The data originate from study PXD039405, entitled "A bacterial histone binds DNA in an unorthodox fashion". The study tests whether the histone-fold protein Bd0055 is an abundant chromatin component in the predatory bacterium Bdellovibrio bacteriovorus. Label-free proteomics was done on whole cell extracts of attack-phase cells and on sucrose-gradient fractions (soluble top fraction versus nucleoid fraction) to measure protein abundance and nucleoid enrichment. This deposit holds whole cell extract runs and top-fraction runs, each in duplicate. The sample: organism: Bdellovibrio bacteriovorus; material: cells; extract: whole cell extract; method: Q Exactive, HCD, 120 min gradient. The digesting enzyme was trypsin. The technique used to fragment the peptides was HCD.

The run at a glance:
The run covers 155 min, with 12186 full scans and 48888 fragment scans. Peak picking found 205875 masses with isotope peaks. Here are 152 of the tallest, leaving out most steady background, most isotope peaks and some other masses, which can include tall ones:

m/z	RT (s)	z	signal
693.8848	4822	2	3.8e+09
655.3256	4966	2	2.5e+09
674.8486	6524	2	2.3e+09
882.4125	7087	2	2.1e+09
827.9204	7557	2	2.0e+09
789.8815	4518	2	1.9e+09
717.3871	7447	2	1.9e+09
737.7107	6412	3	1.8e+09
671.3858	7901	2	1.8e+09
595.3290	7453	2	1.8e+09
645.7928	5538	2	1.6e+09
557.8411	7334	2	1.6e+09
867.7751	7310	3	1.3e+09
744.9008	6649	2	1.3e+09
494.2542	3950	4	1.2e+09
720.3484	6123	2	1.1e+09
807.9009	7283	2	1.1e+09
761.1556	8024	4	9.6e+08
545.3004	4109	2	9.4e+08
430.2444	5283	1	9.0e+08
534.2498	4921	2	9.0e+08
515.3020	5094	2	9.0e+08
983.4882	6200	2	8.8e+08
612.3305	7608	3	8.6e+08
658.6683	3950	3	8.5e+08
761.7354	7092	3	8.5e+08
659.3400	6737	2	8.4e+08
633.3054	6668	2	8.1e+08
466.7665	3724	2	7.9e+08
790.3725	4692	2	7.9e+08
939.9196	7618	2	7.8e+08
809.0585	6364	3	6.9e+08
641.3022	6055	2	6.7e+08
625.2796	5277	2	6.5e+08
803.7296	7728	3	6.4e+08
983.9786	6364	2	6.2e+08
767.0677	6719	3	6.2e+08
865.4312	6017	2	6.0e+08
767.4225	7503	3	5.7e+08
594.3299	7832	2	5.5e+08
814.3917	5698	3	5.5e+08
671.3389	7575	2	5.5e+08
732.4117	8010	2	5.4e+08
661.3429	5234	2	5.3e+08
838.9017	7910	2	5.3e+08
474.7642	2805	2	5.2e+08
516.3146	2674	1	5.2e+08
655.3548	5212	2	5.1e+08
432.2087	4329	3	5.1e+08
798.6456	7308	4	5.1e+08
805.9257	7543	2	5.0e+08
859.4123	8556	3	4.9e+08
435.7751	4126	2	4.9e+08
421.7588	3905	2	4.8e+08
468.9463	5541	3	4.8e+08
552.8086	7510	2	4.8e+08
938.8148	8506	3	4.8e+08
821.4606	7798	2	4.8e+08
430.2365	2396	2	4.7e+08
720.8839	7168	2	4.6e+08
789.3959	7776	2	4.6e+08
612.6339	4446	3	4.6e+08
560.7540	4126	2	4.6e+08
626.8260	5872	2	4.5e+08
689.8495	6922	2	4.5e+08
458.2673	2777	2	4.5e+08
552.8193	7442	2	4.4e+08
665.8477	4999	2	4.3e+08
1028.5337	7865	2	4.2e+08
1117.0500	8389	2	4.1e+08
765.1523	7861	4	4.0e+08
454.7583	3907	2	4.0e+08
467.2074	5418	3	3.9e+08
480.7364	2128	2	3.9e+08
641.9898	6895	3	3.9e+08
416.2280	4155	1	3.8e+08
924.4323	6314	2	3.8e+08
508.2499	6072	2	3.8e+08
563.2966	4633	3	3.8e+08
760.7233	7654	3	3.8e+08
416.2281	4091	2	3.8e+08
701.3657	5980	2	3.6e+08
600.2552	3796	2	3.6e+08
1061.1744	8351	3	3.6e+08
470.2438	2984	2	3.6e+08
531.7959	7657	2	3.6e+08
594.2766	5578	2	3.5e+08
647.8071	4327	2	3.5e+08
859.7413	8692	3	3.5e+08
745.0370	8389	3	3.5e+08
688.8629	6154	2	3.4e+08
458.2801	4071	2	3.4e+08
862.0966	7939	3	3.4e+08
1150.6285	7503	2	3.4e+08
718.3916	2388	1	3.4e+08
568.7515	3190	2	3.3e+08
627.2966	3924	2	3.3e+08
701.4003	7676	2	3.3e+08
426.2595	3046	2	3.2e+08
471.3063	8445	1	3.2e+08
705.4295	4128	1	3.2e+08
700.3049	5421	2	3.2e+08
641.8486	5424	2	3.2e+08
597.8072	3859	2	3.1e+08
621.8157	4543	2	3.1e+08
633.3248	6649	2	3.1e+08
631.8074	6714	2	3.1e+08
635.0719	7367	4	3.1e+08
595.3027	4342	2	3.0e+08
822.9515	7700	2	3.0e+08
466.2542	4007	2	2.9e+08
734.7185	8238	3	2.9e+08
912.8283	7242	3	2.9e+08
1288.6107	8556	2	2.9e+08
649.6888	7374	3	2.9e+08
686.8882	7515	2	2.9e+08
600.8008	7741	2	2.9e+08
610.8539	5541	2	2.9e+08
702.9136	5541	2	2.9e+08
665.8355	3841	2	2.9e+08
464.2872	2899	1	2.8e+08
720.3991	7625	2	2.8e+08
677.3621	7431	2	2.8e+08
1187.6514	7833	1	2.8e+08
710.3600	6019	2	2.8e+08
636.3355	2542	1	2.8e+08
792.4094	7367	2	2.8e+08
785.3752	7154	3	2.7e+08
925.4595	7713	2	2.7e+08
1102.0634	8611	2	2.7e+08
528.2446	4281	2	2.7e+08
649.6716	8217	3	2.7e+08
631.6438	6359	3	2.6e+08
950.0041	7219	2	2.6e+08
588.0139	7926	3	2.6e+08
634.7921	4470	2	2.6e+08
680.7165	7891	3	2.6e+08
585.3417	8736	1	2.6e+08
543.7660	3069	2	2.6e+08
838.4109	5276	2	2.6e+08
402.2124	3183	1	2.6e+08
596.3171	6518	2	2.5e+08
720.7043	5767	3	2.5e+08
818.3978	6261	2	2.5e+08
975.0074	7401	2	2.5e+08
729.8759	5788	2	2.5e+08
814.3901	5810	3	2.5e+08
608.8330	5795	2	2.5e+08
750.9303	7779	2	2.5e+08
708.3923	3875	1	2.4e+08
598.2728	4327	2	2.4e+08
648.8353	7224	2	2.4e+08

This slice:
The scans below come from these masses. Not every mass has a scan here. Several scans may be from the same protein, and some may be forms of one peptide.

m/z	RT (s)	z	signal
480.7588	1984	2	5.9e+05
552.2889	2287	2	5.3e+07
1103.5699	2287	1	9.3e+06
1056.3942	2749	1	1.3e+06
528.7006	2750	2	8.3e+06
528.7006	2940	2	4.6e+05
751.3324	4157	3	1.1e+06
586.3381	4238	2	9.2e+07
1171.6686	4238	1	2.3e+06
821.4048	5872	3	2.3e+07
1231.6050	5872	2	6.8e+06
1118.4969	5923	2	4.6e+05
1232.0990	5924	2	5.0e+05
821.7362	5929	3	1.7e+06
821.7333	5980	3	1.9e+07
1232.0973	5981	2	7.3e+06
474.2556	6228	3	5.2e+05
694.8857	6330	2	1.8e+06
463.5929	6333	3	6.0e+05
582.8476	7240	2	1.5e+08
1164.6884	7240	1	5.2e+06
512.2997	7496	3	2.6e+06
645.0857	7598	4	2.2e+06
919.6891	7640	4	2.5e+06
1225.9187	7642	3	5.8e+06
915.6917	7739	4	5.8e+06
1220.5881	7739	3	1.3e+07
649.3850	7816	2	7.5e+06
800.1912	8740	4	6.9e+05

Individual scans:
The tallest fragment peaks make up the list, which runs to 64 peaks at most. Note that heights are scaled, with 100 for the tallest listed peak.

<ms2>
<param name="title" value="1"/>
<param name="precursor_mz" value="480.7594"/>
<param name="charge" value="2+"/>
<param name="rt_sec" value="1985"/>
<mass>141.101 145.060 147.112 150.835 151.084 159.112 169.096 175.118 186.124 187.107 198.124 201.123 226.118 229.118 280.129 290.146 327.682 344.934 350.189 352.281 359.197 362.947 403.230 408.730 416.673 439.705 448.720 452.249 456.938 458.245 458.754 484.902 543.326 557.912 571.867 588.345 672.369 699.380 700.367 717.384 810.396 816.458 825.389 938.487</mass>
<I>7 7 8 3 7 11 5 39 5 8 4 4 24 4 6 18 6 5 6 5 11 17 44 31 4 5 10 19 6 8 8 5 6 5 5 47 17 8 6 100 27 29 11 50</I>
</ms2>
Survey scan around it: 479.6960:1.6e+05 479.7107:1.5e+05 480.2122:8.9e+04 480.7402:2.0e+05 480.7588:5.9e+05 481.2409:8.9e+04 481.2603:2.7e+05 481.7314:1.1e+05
Potential peptides:
* GSVEK(cam)IDR: likely
Fragment annotation: 175.118 [y1]; 290.146 [y2]; 403.230 [y3]; 588.345 [y4]; 717.384 [y5]; 359.197 [y5^2+]; 816.458 [y6]; 408.730 [y6^2+]; 452.249 [y7^2+]; 145.060 [b2]; 699.380 [y5-H2O]; 700.367 [y5-NH3]; 350.189 [y5-H2O^2+]; 226.118 [b3-H2O]; 327.682 [b6-NH3^2+]; 159.112 [int. SV-CO]; 169.096 [int. SV-H2O]; 187.107 [int. SV]; 201.123 [int. VE-CO]; 229.118 [int. VE]

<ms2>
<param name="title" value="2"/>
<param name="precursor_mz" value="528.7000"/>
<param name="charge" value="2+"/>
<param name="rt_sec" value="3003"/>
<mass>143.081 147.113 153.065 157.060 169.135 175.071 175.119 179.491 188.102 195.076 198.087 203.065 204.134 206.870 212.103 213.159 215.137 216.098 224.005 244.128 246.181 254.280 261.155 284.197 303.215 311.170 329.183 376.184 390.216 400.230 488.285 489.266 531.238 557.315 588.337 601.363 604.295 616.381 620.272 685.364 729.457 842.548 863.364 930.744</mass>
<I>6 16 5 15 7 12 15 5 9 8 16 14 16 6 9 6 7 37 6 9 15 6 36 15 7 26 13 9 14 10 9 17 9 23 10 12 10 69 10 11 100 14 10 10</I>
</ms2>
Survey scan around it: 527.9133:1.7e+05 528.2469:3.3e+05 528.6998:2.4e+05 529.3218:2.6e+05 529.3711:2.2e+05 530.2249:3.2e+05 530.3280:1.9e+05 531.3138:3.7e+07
Potential peptides:
* SDSM(ox)DDWGK: very likely
Fragment annotation: 147.113 [y1]; 204.134 [y2]; 390.216 [y3]; 620.272 [y5]; 203.065 [b2]; 175.071 [a2]
Likely co-fragmented peptide: KGTDEM(ox)ANMVIDNK, charge 3, m/z 527.91; its peaks: 261.155 [y2]; 376.184 [y3]; 489.266 [y4]; 531.238 [b5]; 588.337 [y5]

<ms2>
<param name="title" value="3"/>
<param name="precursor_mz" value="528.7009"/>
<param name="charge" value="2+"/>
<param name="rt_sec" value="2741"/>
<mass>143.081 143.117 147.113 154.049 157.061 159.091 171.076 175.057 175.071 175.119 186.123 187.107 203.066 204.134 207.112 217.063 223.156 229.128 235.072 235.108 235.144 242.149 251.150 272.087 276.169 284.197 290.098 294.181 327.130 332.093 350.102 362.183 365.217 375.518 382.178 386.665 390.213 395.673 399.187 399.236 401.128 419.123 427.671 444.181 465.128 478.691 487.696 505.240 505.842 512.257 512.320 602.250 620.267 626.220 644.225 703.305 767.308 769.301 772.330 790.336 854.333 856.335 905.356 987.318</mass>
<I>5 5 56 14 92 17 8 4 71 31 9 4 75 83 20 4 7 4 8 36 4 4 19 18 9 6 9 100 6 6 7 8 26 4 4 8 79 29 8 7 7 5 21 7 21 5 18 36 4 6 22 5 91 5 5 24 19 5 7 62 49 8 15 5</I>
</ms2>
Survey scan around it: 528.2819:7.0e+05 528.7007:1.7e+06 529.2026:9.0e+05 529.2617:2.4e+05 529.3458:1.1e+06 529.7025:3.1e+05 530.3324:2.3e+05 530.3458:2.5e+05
The same precursor as scan 2, but 4 min earlier. Shared peaks include scan 2's b2, y1, y2, y3 and y5.
Potential peptides:
* SDSM(ox)DDWGK: near certain
Fragment annotation: 147.113 [y1]; 204.134 [y2]; 390.213 [y3]; 505.240 [y4]; 620.267 [y5]; 767.308 [y6]; 854.333 [y7]; 427.671 [y7^2+]; 203.066 [b2]; 290.098 [b3]; 186.123 [y2-H2O]; 187.107 [y2-NH3]; 602.250 [y5-H2O]; 703.305 [y6-CH4SO]; 790.336 [y7-CH4SO]; 395.673 [y7-CH4SO^2+]; 272.087 [b3-H2O]; 419.123 [b4-H2O]; 175.071 [a2]; 217.063 [int. SM(ox)-H2O]; 235.072 [int. SM(ox)]; 332.093 [int. DSM(ox)-H2O]; 350.102 [int. DSM(ox)]; 465.128 [int. DSM(ox)D]; 159.091 [imm. W]

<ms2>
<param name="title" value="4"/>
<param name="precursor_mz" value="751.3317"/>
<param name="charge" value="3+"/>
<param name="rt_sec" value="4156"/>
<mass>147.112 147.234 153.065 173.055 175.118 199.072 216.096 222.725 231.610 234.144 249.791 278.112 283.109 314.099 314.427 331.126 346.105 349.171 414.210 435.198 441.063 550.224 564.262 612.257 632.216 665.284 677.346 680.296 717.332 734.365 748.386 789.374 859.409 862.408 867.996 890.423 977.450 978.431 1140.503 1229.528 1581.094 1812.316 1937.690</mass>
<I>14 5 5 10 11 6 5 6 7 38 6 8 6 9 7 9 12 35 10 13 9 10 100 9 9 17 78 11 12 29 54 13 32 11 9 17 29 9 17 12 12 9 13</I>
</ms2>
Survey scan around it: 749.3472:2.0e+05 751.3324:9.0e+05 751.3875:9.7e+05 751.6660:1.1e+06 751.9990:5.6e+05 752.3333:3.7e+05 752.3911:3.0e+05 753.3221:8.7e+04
Potential peptides:
* GDQEIHSLM(ox)DSM(ox)QAISQDSK: very likely
Fragment annotation: 147.112 [y1]; 234.144 [y2]; 349.171 [y3]; 564.262 [y5]; 677.346 [y6]; 748.386 [y7]; 173.055 [b2]; 680.296 [b6]; 1229.528 [b11]; 859.409 [y8-NH3]; 862.408 [b8-H2O]; 216.096 [int. SQ]; 331.126 [int. SQD]

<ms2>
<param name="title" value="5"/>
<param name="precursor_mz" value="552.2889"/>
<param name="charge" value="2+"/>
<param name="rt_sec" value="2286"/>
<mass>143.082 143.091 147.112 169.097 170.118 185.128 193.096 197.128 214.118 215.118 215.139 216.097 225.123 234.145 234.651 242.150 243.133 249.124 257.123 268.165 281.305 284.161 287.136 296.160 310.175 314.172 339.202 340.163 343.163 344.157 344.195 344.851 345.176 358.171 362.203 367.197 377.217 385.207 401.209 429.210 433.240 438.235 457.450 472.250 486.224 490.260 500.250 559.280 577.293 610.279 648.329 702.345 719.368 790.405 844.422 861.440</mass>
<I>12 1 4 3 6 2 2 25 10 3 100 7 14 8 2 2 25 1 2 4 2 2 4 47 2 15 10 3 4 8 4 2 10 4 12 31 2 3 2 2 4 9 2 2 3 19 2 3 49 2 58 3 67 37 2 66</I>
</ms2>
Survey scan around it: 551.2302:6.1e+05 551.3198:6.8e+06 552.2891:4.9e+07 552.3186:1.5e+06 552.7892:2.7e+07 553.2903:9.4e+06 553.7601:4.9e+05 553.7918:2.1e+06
Potential peptides:
* EIAAAASGAQSK: near certain
Fragment annotation: 147.112 [y1]; 234.145 [y2]; 362.203 [y3]; 433.240 [y4]; 490.260 [y5]; 577.293 [y6]; 648.329 [y7]; 719.368 [y8]; 790.405 [y9]; 861.440 [y10]; 243.133 [b2]; 314.172 [b3]; 385.207 [b4]; 344.195 [y3-H2O]; 345.176 [y3-NH3]; 472.250 [y5-H2O]; 559.280 [y6-H2O]; 702.345 [y8-NH3]; 844.422 [y10-NH3]; 225.123 [b2-H2O]; 296.160 [b3-H2O]; 367.197 [b4-H2O]; 438.235 [b5-H2O]; 215.139 [a2]; 143.082 [int. AA]; 185.128 [int. IA]; 214.118 [int. AAA]; 216.097 [int. QS]; 257.123 [int. GAQ]; 287.136 [int. AQS]; 344.157 [int. SGAQ]

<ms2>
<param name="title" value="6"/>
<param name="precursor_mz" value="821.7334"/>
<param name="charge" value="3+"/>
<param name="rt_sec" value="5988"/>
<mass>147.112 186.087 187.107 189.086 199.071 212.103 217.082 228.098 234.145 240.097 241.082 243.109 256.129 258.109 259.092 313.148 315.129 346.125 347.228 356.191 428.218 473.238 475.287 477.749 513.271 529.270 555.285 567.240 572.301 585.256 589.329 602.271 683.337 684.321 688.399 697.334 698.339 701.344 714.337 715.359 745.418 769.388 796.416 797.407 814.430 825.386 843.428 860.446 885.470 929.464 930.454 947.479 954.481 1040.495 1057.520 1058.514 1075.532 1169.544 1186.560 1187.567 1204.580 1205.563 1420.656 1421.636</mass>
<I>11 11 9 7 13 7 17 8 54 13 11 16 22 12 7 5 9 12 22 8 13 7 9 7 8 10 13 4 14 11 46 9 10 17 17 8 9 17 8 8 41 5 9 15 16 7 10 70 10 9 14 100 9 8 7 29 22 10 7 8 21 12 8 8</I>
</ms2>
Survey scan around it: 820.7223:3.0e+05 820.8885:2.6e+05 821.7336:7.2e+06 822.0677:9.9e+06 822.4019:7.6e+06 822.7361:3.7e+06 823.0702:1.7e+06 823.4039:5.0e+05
Potential peptides:
* VSSLNAEIASASEEQSN(deam)GVNQISK: near certain
Fragment annotation: 147.112 [y1]; 234.145 [y2]; 347.228 [y3]; 475.287 [y4]; 589.329 [y5]; 688.399 [y6]; 745.418 [y7]; 860.446 [y8]; 947.479 [y9]; 1075.532 [y10]; 1204.580 [y11]; 1420.656 [y13]; 825.386 [y16^2+]; 187.107 [b2]; 572.301 [b6]; 701.344 [b7]; 814.430 [b8]; 885.470 [b9]; 843.428 [y8-NH3]; 929.464 [y9-H2O]; 930.454 [y9-NH3]; 1057.520 [y10-H2O]; 1058.514 [y10-NH3]; 529.270 [y10-H2O^2+]; 1186.560 [y11-H2O]; 256.129 [b3-H2O]; 683.337 [b7-H2O]; 684.321 [b7-NH3]; 796.416 [b8-H2O]; 797.407 [b8-NH3]; 954.481 [b10-H2O]; 186.087 [int. NA]; 189.086 [int. SE-CO]; 199.071 [int. SE-H2O]; 217.082 [int. SE]; 240.097 [int. EQ-H2O]; 241.082 [int. EE-H2O]; 243.109 [int. NQ]; 258.109 [int. EQ]; 259.092 [int. EE]; 315.129 [int. NAE]; 346.125 [int. SEE]; 356.191 [int. NQI]; 1187.567 [y11-H2O 13C]

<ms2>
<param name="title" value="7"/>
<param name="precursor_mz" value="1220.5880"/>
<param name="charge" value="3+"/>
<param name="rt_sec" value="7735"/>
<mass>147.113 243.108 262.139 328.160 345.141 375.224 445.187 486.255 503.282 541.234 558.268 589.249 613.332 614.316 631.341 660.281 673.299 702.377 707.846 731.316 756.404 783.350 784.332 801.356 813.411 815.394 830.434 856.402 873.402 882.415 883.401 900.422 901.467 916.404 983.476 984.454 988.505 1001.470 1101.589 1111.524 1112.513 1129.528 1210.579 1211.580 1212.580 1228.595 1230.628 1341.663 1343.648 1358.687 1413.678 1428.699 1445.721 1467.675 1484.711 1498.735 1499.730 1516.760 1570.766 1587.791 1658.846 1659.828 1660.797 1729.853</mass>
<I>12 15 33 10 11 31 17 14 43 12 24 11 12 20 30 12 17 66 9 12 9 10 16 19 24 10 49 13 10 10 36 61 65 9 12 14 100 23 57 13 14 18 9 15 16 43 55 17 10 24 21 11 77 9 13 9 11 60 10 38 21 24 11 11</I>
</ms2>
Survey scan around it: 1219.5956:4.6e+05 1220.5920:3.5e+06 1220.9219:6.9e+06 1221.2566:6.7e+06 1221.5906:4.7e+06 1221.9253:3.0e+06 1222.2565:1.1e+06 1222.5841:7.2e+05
Potential peptides:
* AMNQLDQVTQVNAATSEEAAAASQELSAQAQQLDK: near certain
Fragment annotation: 147.113 [y1]; 262.139 [y2]; 375.224 [y3]; 503.282 [y4]; 631.341 [y5]; 702.377 [y6]; 830.434 [y7]; 901.467 [y8]; 988.505 [y9]; 1101.589 [y10]; 1230.628 [y11]; 1358.687 [y12]; 1445.721 [y13]; 1516.760 [y14]; 1587.791 [y15]; 1658.846 [y16]; 1729.853 [y17]; 445.187 [b4]; 558.268 [b5]; 673.299 [b6]; 801.356 [b7]; 900.422 [b8]; 1001.470 [b9]; 1129.528 [b10]; 1228.595 [b11]; 1413.678 [b13]; 1484.711 [b14]; 486.255 [y4-NH3]; 613.332 [y5-H2O]; 614.316 [y5-NH3]; 813.411 [y7-NH3]; 1341.663 [y12-NH3]; 1428.699 [y13-NH3]; 1498.735 [y14-H2O]; 1499.730 [y14-NH3]; 1570.766 [y15-NH3]; 783.350 [b7-H2O]; 784.332 [b7-NH3]; 882.415 [b8-H2O]; 883.401 [b8-NH3]; 984.454 [b9-NH3]; 1111.524 [b10-H2O]; 1112.513 [b10-NH3]; 1210.579 [b11-H2O]; 1211.580 [b11-NH3]; 1467.675 [b14-NH3]; 243.108 [int. NQ]; 328.160 [int. QAQ]; 345.141 [int. SQE]; 1212.580 [b11-NH3 13C]

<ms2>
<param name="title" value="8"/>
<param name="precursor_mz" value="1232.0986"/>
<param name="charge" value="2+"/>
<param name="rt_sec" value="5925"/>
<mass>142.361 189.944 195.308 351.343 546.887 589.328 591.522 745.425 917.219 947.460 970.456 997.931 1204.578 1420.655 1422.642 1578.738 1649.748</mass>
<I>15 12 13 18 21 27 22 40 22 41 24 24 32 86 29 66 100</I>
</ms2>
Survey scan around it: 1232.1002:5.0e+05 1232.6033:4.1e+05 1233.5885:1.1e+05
Same neutral mass as scan 6, in a different charge state. Recurring here: that scan's y5, y7, y11 and y13.
Potential peptides:
* VSSLNAEIASASEEQSN(deam)GVNQISK: very likely
Fragment annotation: 589.328 [y5]; 745.425 [y7]; 1204.578 [y11]; 1420.655 [y13]; 1578.738 [y15]; 1649.748 [y16]

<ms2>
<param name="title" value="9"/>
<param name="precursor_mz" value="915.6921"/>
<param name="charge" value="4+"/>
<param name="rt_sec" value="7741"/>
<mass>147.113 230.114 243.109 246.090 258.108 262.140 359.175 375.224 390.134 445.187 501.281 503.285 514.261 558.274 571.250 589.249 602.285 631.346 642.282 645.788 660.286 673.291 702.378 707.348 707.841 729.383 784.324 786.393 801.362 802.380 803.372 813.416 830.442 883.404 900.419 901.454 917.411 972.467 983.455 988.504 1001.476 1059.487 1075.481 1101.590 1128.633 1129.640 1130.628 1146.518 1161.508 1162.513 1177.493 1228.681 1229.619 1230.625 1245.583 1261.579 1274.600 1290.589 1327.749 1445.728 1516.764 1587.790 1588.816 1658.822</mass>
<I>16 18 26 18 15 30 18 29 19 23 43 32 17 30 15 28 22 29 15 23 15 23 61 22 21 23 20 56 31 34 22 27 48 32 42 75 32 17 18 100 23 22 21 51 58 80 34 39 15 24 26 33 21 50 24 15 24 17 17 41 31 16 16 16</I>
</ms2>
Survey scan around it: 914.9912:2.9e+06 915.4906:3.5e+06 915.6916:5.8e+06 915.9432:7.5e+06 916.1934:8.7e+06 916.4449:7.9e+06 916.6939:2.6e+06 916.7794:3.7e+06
Same neutral mass as scan 7, at another charge and at about the same time. Recurring here: that scan's y7, y9, y10, y11, y13, y14, y15 and y16.
Potential peptides:
* AMNQLDQVTQVNAATSEEAAAASQELSAQAQQLDK: near certain
Fragment annotation: 147.113 [y1]; 262.140 [y2]; 375.224 [y3]; 503.285 [y4]; 631.346 [y5]; 702.378 [y6]; 830.442 [y7]; 988.504 [y9]; 1101.590 [y10]; 1230.625 [y11]; 1445.728 [y13]; 1516.764 [y14]; 1587.790 [y15]; 1658.822 [y16]; 445.187 [b4]; 558.274 [b5]; 673.291 [b6]; 801.362 [b7]; 900.419 [b8]; 1001.476 [b9]; 813.416 [y7-NH3]; 784.324 [b7-NH3]; 883.404 [b8-NH3]; 983.455 [b9-H2O]; 230.114 [int. TQ]; 243.109 [int. NQ]; 258.108 [int. QE]
Likely co-fragmented peptide: NMITGAAQM(ox)DGAILVVSSADGPMPQTR, charge 3, m/z 916.45; its peaks: 246.090 [b2]; 359.175 [b3]; 501.281 [y4]; 786.393 [y7]; 1059.487 [y10]; 1146.518 [y11]; 1177.493 [b12]; 1245.583 [y12]; 1290.589 [b13]

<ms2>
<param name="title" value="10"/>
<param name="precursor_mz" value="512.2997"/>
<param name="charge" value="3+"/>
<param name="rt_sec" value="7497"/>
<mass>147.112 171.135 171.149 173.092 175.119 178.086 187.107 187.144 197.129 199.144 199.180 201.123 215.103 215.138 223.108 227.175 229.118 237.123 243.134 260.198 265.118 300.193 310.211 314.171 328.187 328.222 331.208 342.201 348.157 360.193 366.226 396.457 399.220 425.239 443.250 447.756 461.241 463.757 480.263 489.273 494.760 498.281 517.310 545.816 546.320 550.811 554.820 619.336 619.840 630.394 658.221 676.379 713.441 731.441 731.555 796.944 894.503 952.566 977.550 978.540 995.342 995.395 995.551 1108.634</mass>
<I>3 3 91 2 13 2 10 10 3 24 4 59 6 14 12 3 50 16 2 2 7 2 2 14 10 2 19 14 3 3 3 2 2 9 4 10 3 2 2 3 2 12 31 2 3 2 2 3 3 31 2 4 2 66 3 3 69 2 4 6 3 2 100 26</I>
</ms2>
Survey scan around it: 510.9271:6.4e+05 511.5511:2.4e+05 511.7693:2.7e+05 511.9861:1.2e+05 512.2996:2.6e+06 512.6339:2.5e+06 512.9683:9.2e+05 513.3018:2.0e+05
Potential peptides:
* VVDLLTYTIK(cm)GVR: likely
Fragment annotation: 175.119 [y1]; 331.208 [y3]; 517.310 [y4]; 630.394 [y5]; 731.441 [y6]; 366.226 [y6^2+]; 894.503 [y7]; 447.756 [y7^2+]; 995.551 [y8]; 498.281 [y8^2+]; 1108.634 [y9]; 554.820 [y9^2+]; 199.144 [b2]; 314.171 [b3]; 977.550 [y8-H2O]; 489.273 [y8-H2O^2+]; 545.816 [y9-H2O^2+]; 171.149 [a2]; 187.107 [int. VD-CO]; 187.144 [int. LT-CO]; 197.129 [int. LT-H2O]; 199.180 [int. LL-CO]; 201.123 [int. DL-CO]; 215.103 [int. VD]; 215.138 [int. LT]; 227.175 [int. LL]; 229.118 [int. DL]; 237.123 [int. TY-CO]; 265.118 [int. TY]; 300.193 [int. IK(cm)]; 310.211 [int. LLT-H2O]; 328.187 [int. VDL]; 328.222 [int. LLT]; 342.201 [int. DLL]; 443.250 [int. DLLT]; 546.320 [y9-H2O^2+ 13C]

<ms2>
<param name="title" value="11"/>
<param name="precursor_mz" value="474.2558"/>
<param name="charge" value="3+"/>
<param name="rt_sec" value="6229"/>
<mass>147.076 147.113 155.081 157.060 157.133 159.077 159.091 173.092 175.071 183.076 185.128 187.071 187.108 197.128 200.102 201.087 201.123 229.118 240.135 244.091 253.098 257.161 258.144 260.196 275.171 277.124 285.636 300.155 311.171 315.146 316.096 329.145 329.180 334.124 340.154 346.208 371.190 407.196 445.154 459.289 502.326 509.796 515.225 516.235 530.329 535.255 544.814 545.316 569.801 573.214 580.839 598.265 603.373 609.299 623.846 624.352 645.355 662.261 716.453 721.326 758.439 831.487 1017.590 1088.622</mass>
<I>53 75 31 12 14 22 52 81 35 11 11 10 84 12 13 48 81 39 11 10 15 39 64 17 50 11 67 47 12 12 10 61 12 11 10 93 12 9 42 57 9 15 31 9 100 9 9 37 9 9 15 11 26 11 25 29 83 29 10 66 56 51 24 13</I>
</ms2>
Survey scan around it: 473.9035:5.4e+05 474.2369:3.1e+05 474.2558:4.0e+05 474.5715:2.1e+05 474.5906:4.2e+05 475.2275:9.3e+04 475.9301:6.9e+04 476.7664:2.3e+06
Potential peptides:
* SSSAAK(cm)DITELIK: likely
Fragment annotation: 147.113 [y1]; 260.196 [y2]; 502.326 [y4]; 603.373 [y5]; 716.453 [y6]; 831.487 [y7]; 1017.590 [y8]; 1088.622 [y9]; 544.814 [y9^2+]; 623.846 [y11^2+]; 175.071 [b2]; 157.060 [b2-H2O]; 244.091 [b3-H2O]; 516.235 [b10-NH3^2+]; 147.076 [a2]; 624.352 [y11^2+ 13C]

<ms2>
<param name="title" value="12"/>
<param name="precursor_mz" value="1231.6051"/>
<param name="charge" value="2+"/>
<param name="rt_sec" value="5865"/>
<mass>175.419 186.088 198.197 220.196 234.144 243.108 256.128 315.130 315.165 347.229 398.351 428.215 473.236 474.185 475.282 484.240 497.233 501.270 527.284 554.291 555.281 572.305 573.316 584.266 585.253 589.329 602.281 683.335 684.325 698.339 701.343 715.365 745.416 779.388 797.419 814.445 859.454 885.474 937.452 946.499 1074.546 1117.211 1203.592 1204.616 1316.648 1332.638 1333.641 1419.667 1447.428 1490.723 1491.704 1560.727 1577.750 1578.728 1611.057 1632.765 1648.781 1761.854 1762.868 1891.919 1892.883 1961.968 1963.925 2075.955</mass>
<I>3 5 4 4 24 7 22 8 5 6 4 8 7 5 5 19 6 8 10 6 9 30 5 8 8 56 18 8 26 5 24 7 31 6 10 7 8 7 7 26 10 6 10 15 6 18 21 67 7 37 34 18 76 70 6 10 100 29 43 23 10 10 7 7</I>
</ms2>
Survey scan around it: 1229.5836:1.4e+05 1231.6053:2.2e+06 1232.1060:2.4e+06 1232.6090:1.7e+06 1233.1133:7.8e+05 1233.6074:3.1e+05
Against scan 6, this peptide measures about 0.98 Da lighter. Recurring here: scan 6's b7, b8, b9, y2, y3, y4, y5 and y7. Shifted by that mass: that scan's y8 to 859.454, y9 to 946.499, y10 to 1074.546, y11 to 1203.592, y13 to 1419.667.
Potential peptides:
* VSSLNAEIASASEEQSNGVNQISK: near certain
Fragment annotation: 234.144 [y2]; 347.229 [y3]; 475.282 [y4]; 589.329 [y5]; 745.416 [y7]; 859.454 [y8]; 946.499 [y9]; 1074.546 [y10]; 1203.592 [y11]; 1332.638 [y12]; 1419.667 [y13]; 1490.723 [y14]; 1577.750 [y15]; 1648.781 [y16]; 1761.854 [y17]; 1961.968 [y19]; 2075.955 [y20]; 501.270 [b5]; 572.305 [b6]; 701.343 [b7]; 814.445 [b8]; 885.474 [b9]; 1560.727 [y15-NH3]; 937.452 [y18-NH3^2+]; 256.128 [b3-H2O]; 484.240 [b5-NH3]; 554.291 [b6-H2O]; 555.281 [b6-NH3]; 683.335 [b7-H2O]; 684.325 [b7-NH3]; 797.419 [b8-NH3]; 186.088 [int. NA]; 243.108 [int. NQ]; 315.130 [int. NAE]; 315.165 [int. SLN]; 428.215 [int. LNAE]; 474.185 [int. SEEQ]; 1333.641 [y12 13C]; 1762.868 [y17 13C]

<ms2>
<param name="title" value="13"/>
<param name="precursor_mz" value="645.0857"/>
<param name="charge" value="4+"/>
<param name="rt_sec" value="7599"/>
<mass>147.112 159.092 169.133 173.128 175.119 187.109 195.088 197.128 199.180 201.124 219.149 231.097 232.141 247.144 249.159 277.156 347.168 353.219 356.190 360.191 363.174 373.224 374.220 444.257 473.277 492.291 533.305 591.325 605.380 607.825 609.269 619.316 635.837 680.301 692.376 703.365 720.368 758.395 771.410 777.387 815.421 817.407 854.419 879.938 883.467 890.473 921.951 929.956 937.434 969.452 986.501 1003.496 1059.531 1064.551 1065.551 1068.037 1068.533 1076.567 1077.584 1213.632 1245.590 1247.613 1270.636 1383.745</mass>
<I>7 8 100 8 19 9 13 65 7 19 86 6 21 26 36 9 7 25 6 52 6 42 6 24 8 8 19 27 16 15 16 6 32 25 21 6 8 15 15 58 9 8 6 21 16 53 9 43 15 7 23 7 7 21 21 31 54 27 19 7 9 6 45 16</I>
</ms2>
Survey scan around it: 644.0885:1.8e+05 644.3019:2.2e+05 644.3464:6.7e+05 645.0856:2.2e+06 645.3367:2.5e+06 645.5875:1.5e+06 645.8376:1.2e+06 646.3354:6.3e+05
Potential peptides: unassigned

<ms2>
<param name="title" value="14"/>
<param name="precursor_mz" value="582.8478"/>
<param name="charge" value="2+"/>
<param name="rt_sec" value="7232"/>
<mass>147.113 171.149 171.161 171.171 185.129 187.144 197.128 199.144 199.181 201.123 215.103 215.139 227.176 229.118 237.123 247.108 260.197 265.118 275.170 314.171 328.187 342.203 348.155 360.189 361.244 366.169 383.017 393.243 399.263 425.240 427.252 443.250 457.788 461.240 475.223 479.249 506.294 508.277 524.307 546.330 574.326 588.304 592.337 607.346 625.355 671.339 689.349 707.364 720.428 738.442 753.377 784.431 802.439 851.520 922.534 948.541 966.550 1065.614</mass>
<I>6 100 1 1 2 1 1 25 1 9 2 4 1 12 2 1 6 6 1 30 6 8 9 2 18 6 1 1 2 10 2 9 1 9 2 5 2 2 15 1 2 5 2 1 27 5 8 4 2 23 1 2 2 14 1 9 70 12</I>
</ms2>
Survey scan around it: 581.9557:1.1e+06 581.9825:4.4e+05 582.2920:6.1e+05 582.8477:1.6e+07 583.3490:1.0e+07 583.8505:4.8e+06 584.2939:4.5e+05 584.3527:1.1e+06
Potential peptides:
* VVDLLTYTIK: near certain
Fragment annotation: 147.113 [y1]; 260.197 [y2]; 361.244 [y3]; 524.307 [y4]; 625.355 [y5]; 738.442 [y6]; 851.520 [y7]; 966.550 [y8]; 1065.614 [y9]; 199.144 [b2]; 314.171 [b3]; 427.252 [b4]; 506.294 [y4-H2O]; 607.346 [y5-H2O]; 720.428 [y6-H2O]; 948.541 [y8-H2O]; 171.149 [a2]; 399.263 [a4]; 187.144 [int. LT-CO]; 197.128 [int. LT-H2O]; 199.181 [int. LL-CO]; 201.123 [int. DL-CO]; 215.103 [int. VD]; 215.139 [int. LT]; 227.176 [int. LL]; 229.118 [int. DL]; 237.123 [int. TY-CO]; 247.108 [int. TY-H2O]; 265.118 [int. TY]; 328.187 [int. VDL]; 342.203 [int. DLL]; 443.250 [int. DLLT]; 479.249 [int. LTYT]

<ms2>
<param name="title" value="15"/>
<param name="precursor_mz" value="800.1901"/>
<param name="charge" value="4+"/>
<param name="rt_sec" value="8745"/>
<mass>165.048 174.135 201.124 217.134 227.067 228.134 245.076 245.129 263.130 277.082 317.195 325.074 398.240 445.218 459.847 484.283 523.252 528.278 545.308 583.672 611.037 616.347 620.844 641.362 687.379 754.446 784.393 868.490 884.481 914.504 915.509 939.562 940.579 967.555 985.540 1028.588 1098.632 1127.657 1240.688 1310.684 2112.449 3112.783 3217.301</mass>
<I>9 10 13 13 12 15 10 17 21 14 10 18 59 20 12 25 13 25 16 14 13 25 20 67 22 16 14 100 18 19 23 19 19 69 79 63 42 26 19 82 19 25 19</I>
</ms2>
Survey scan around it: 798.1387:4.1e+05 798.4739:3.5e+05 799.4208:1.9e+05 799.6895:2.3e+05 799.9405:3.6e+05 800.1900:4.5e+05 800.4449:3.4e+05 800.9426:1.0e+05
Potential peptides:
* RIEEIINVIDDIAFQTNLLALNAAVEAAR selected as M+2: very likely
Fragment annotation: 317.195 [y3]; 545.308 [y5]; 616.347 [y6]; 687.379 [y7]; 914.504 [y9]; 985.540 [y10]; 1098.632 [y11]; 528.278 [b4]; 641.362 [b5]; 754.446 [b6]; 868.490 [b7]; 967.555 [b8]; 484.283 [b8^2+]; 1310.684 [b11]; 784.393 [y8-NH3]; 939.562 [a8]; 228.134 [int. IN]; 915.509 [y9 13C]

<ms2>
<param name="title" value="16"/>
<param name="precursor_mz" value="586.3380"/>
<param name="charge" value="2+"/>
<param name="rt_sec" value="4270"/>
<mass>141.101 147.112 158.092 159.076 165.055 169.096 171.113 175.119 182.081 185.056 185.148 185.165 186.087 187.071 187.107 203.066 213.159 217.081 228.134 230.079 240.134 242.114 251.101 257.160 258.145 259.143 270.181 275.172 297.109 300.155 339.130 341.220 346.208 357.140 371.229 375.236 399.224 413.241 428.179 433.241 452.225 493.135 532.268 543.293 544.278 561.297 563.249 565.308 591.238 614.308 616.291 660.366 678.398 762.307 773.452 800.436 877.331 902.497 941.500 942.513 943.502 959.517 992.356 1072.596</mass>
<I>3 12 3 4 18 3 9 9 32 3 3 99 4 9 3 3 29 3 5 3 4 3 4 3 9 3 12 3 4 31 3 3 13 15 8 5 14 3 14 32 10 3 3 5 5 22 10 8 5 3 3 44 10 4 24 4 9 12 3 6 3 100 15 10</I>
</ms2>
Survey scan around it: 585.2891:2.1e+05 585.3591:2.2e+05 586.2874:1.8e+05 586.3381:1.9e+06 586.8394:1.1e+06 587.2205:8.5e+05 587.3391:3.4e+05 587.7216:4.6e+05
Potential peptides:
* VLGEIVQSAQK: near certain
Fragment annotation: 147.112 [y1]; 275.172 [y2]; 346.208 [y3]; 433.241 [y4]; 561.297 [y5]; 660.366 [y6]; 773.452 [y7]; 902.497 [y8]; 959.517 [y9]; 1072.596 [y10]; 213.159 [b2]; 270.181 [b3]; 399.224 [b4]; 257.160 [y2-H2O]; 258.145 [y2-NH3]; 543.293 [y5-H2O]; 544.278 [y5-NH3]; 941.500 [y9-H2O]; 185.165 [a2]; 371.229 [a4]; 159.076 [int. SA]; 171.113 [int. LG]; 187.071 [int. GE]; 228.134 [int. VQ]; 300.155 [int. LGE]; 341.220 [int. IVQ]; 413.241 [int. LGEI]
Likely co-fragmented peptide: APGSDYGNDDY, charge 2, m/z 587.22; its peaks: 169.096 [b2]; 182.081 [y1]; 297.109 [y2]; 428.179 [b5]; 591.238 [b6]; 762.307 [b8]; 877.331 [b9]; 992.356 [b10]

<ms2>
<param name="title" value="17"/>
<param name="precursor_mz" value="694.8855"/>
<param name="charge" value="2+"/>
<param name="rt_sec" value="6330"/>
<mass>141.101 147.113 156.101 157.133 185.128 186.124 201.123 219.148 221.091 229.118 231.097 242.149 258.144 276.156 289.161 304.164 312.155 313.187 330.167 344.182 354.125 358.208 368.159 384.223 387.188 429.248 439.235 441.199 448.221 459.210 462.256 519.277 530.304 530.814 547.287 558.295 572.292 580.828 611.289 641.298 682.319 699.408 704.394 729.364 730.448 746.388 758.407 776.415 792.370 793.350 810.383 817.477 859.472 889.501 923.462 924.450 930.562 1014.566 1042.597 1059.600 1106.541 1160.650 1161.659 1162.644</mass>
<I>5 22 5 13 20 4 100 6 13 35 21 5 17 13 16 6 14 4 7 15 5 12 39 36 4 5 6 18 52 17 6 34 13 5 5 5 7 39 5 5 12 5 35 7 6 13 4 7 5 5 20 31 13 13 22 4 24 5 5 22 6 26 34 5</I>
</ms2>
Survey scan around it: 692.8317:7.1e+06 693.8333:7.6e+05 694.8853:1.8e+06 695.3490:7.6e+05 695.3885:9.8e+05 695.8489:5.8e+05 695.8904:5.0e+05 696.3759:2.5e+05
Potential peptides:
* DITELIK(cam)GSVEK: very likely
Fragment annotation: 147.113 [y1]; 276.156 [y2]; 462.256 [y4]; 519.277 [y5]; 704.394 [y6]; 817.477 [y7]; 930.562 [y8]; 1059.600 [y9]; 530.304 [y9^2+]; 1160.650 [y10]; 580.828 [y10^2+]; 229.118 [b2]; 330.167 [b3]; 459.210 [b4]; 572.292 [b5]; 258.144 [y2-H2O]; 312.155 [b3-H2O]; 441.199 [b4-H2O]; 201.123 [a2]; 231.097 [int. TE]; 344.182 [int. ITE]; 429.248 [int. K(cam)GSV]; 1161.659 [y10 13C]

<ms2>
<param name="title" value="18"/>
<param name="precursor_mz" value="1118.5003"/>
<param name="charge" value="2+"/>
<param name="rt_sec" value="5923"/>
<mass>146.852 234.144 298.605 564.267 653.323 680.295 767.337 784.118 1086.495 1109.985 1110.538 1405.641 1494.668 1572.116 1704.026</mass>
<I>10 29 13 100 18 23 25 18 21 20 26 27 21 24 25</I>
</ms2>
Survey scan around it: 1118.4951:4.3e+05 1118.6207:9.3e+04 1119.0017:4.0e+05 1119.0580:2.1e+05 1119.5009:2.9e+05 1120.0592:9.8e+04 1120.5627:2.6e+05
Potential peptides:
* GDQEIHSLM(ox)DSMQAISQDSK: long shot
* GDQEIHSLMDSM(ox)QAISQDSK: long shot
The fragments leave the site open.
Fragment annotation (top candidate): 234.144 [y2]; 564.267 [y5]; 680.295 [b6]; 767.337 [b7]; 1086.495 [p-CH4SO^2+]; 1109.985 [p-NH3^2+]

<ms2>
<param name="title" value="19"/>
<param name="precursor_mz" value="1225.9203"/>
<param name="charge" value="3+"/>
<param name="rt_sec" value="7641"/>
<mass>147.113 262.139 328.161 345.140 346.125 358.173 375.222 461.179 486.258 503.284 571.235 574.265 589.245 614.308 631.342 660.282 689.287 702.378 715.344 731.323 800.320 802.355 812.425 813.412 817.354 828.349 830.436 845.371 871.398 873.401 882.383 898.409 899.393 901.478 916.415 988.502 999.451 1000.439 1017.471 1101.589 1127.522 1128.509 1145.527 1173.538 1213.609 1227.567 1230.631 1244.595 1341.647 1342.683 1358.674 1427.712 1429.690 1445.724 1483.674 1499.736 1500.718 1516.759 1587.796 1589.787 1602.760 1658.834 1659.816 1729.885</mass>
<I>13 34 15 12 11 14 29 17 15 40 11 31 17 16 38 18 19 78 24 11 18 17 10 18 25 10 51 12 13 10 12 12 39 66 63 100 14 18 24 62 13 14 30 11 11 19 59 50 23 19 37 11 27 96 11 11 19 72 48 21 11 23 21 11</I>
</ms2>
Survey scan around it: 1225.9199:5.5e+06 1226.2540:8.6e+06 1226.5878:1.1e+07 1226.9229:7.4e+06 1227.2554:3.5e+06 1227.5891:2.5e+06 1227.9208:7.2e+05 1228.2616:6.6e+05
Against scan 7, this peptide measures about 16.00 Da heavier. The peaks in common include scan 7's y10, y11, y12, y13, y14, y15, y16 and y17. Moved by the same mass: scan 7's b4 to 461.179, b5 to 574.265, b6 to 689.287, b7 to 817.354, b8 to 916.415.
Potential peptides:
* AM(ox)NQLDQVTQVNAATSEEAAAASQELSAQAQQLDK: near certain
Fragment annotation: 147.113 [y1]; 262.139 [y2]; 375.222 [y3]; 503.284 [y4]; 631.342 [y5]; 702.378 [y6]; 830.436 [y7]; 901.478 [y8]; 988.502 [y9]; 1101.589 [y10]; 1230.631 [y11]; 1358.674 [y12]; 1445.724 [y13]; 1516.759 [y14]; 1587.796 [y15]; 1658.834 [y16]; 1729.885 [y17]; 461.179 [b4]; 574.265 [b5]; 689.287 [b6]; 817.354 [b7]; 916.415 [b8]; 1017.471 [b9]; 1145.527 [b10]; 1244.595 [b11]; 1429.690 [b13]; 1500.718 [b14]; 486.258 [y4-NH3]; 614.308 [y5-NH3]; 812.425 [y7-H2O]; 813.412 [y7-NH3]; 1213.609 [y11-NH3]; 1341.647 [y12-NH3]; 1427.712 [y13-H2O]; 1499.736 [y14-NH3]; 800.320 [b7-NH3]; 898.409 [b8-H2O]; 899.393 [b8-NH3]; 999.451 [b9-H2O]; 1000.439 [b9-NH3]; 1127.522 [b10-H2O]; 1128.509 [b10-NH3]; 1227.567 [b11-NH3]; 1483.674 [b14-NH3]; 328.161 [int. QAQ]; 345.140 [int. SQE]; 346.125 [int. SEE]; 358.173 [int. NAAT]

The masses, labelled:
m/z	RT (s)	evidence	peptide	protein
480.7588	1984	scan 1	GSVEK(cam)IDR (uncertain)	Putative methyl accepting chemotaxis protein (Q6MNB9), if the peptide is right
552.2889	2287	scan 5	EIAAAASGAQSK	Putative methyl accepting chemotaxis protein (Q6MNB9)
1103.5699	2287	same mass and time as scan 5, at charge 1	EIAAAASGAQSK	Putative methyl accepting chemotaxis protein (Q6MNB9)
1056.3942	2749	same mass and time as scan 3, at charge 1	SDSM(ox)DDWGK	Putative methyl accepting chemotaxis protein (Q6MNB9)
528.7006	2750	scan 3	SDSM(ox)DDWGK	Putative methyl accepting chemotaxis protein (Q6MNB9)
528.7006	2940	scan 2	SDSM(ox)DDWGK	Putative methyl accepting chemotaxis protein (Q6MNB9)
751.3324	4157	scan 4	GDQEIHSLM(ox)DSM(ox)QAISQDSK	Putative methyl accepting chemotaxis protein (Q6MNB9)
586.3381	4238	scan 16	VLGEIVQSAQK	Putative methyl accepting chemotaxis protein (Q6MNB9)
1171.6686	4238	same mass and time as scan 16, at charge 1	VLGEIVQSAQK	Putative methyl accepting chemotaxis protein (Q6MNB9)
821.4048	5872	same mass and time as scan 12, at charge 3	VSSLNAEIASASEEQSNGVNQISK	Putative methyl accepting chemotaxis protein (Q6MNB9)
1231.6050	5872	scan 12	VSSLNAEIASASEEQSNGVNQISK	Putative methyl accepting chemotaxis protein (Q6MNB9)
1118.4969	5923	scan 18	GDQEIHSLM(ox)DSMQAISQDSK (only a guess)	Putative methyl accepting chemotaxis protein (Q6MNB9), if the peptide is right
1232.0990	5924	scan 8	VSSLNAEIASASEEQSN(deam)GVNQISK	Putative methyl accepting chemotaxis protein (Q6MNB9)
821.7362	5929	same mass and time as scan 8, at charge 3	VSSLNAEIASASEEQSN(deam)GVNQISK	Putative methyl accepting chemotaxis protein (Q6MNB9)
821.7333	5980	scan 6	VSSLNAEIASASEEQSN(deam)GVNQISK	Putative methyl accepting chemotaxis protein (Q6MNB9)
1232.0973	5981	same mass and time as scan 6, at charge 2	VSSLNAEIASASEEQSN(deam)GVNQISK	Putative methyl accepting chemotaxis protein (Q6MNB9)
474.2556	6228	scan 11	SSSAAK(cm)DITELIK (uncertain)	Putative methyl accepting chemotaxis protein (Q6MNB9), if the peptide is right
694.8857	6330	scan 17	DITELIK(cam)GSVEK	Putative methyl accepting chemotaxis protein (Q6MNB9)
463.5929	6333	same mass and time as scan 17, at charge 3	DITELIK(cam)GSVEK	Putative methyl accepting chemotaxis protein (Q6MNB9)
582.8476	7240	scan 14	VVDLLTYTIK	Putative methyl accepting chemotaxis protein (Q6MNB9)
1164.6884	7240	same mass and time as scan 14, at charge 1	VVDLLTYTIK	Putative methyl accepting chemotaxis protein (Q6MNB9)
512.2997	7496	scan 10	VVDLLTYTIK(cm)GVR (uncertain)	Putative methyl accepting chemotaxis protein (Q6MNB9), if the peptide is right
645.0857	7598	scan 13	unlabelled	-
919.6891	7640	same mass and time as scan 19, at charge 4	AM(ox)NQLDQVTQVNAATSEEAAAASQELSAQAQQLDK	Putative methyl accepting chemotaxis protein (Q6MNB9)
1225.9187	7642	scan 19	AM(ox)NQLDQVTQVNAATSEEAAAASQELSAQAQQLDK	Putative methyl accepting chemotaxis protein (Q6MNB9)
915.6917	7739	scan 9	AMNQLDQVTQVNAATSEEAAAASQELSAQAQQLDK	Putative methyl accepting chemotaxis protein (Q6MNB9)
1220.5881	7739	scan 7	AMNQLDQVTQVNAATSEEAAAASQELSAQAQQLDK	Putative methyl accepting chemotaxis protein (Q6MNB9)
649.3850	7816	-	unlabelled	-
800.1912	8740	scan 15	RIEEIINVIDDIAFQTNLLALNAAVEAAR selected as M+2	Putative methyl accepting chemotaxis protein (Q6MNB9)

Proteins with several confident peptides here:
- Scans 2, 3, 4, 5, 6, 7, 8, 9, 12, 14, 15, 16, 17 and 19: 9 peptides of Putative methyl accepting chemotaxis protein (Bd1340, Q6MNB9). These scans cover residues 293-341, 369-380, 394-473, 478-489 and 516-524 of its 531 residues. Scans 1, 10, 11 and 18 may belong here too.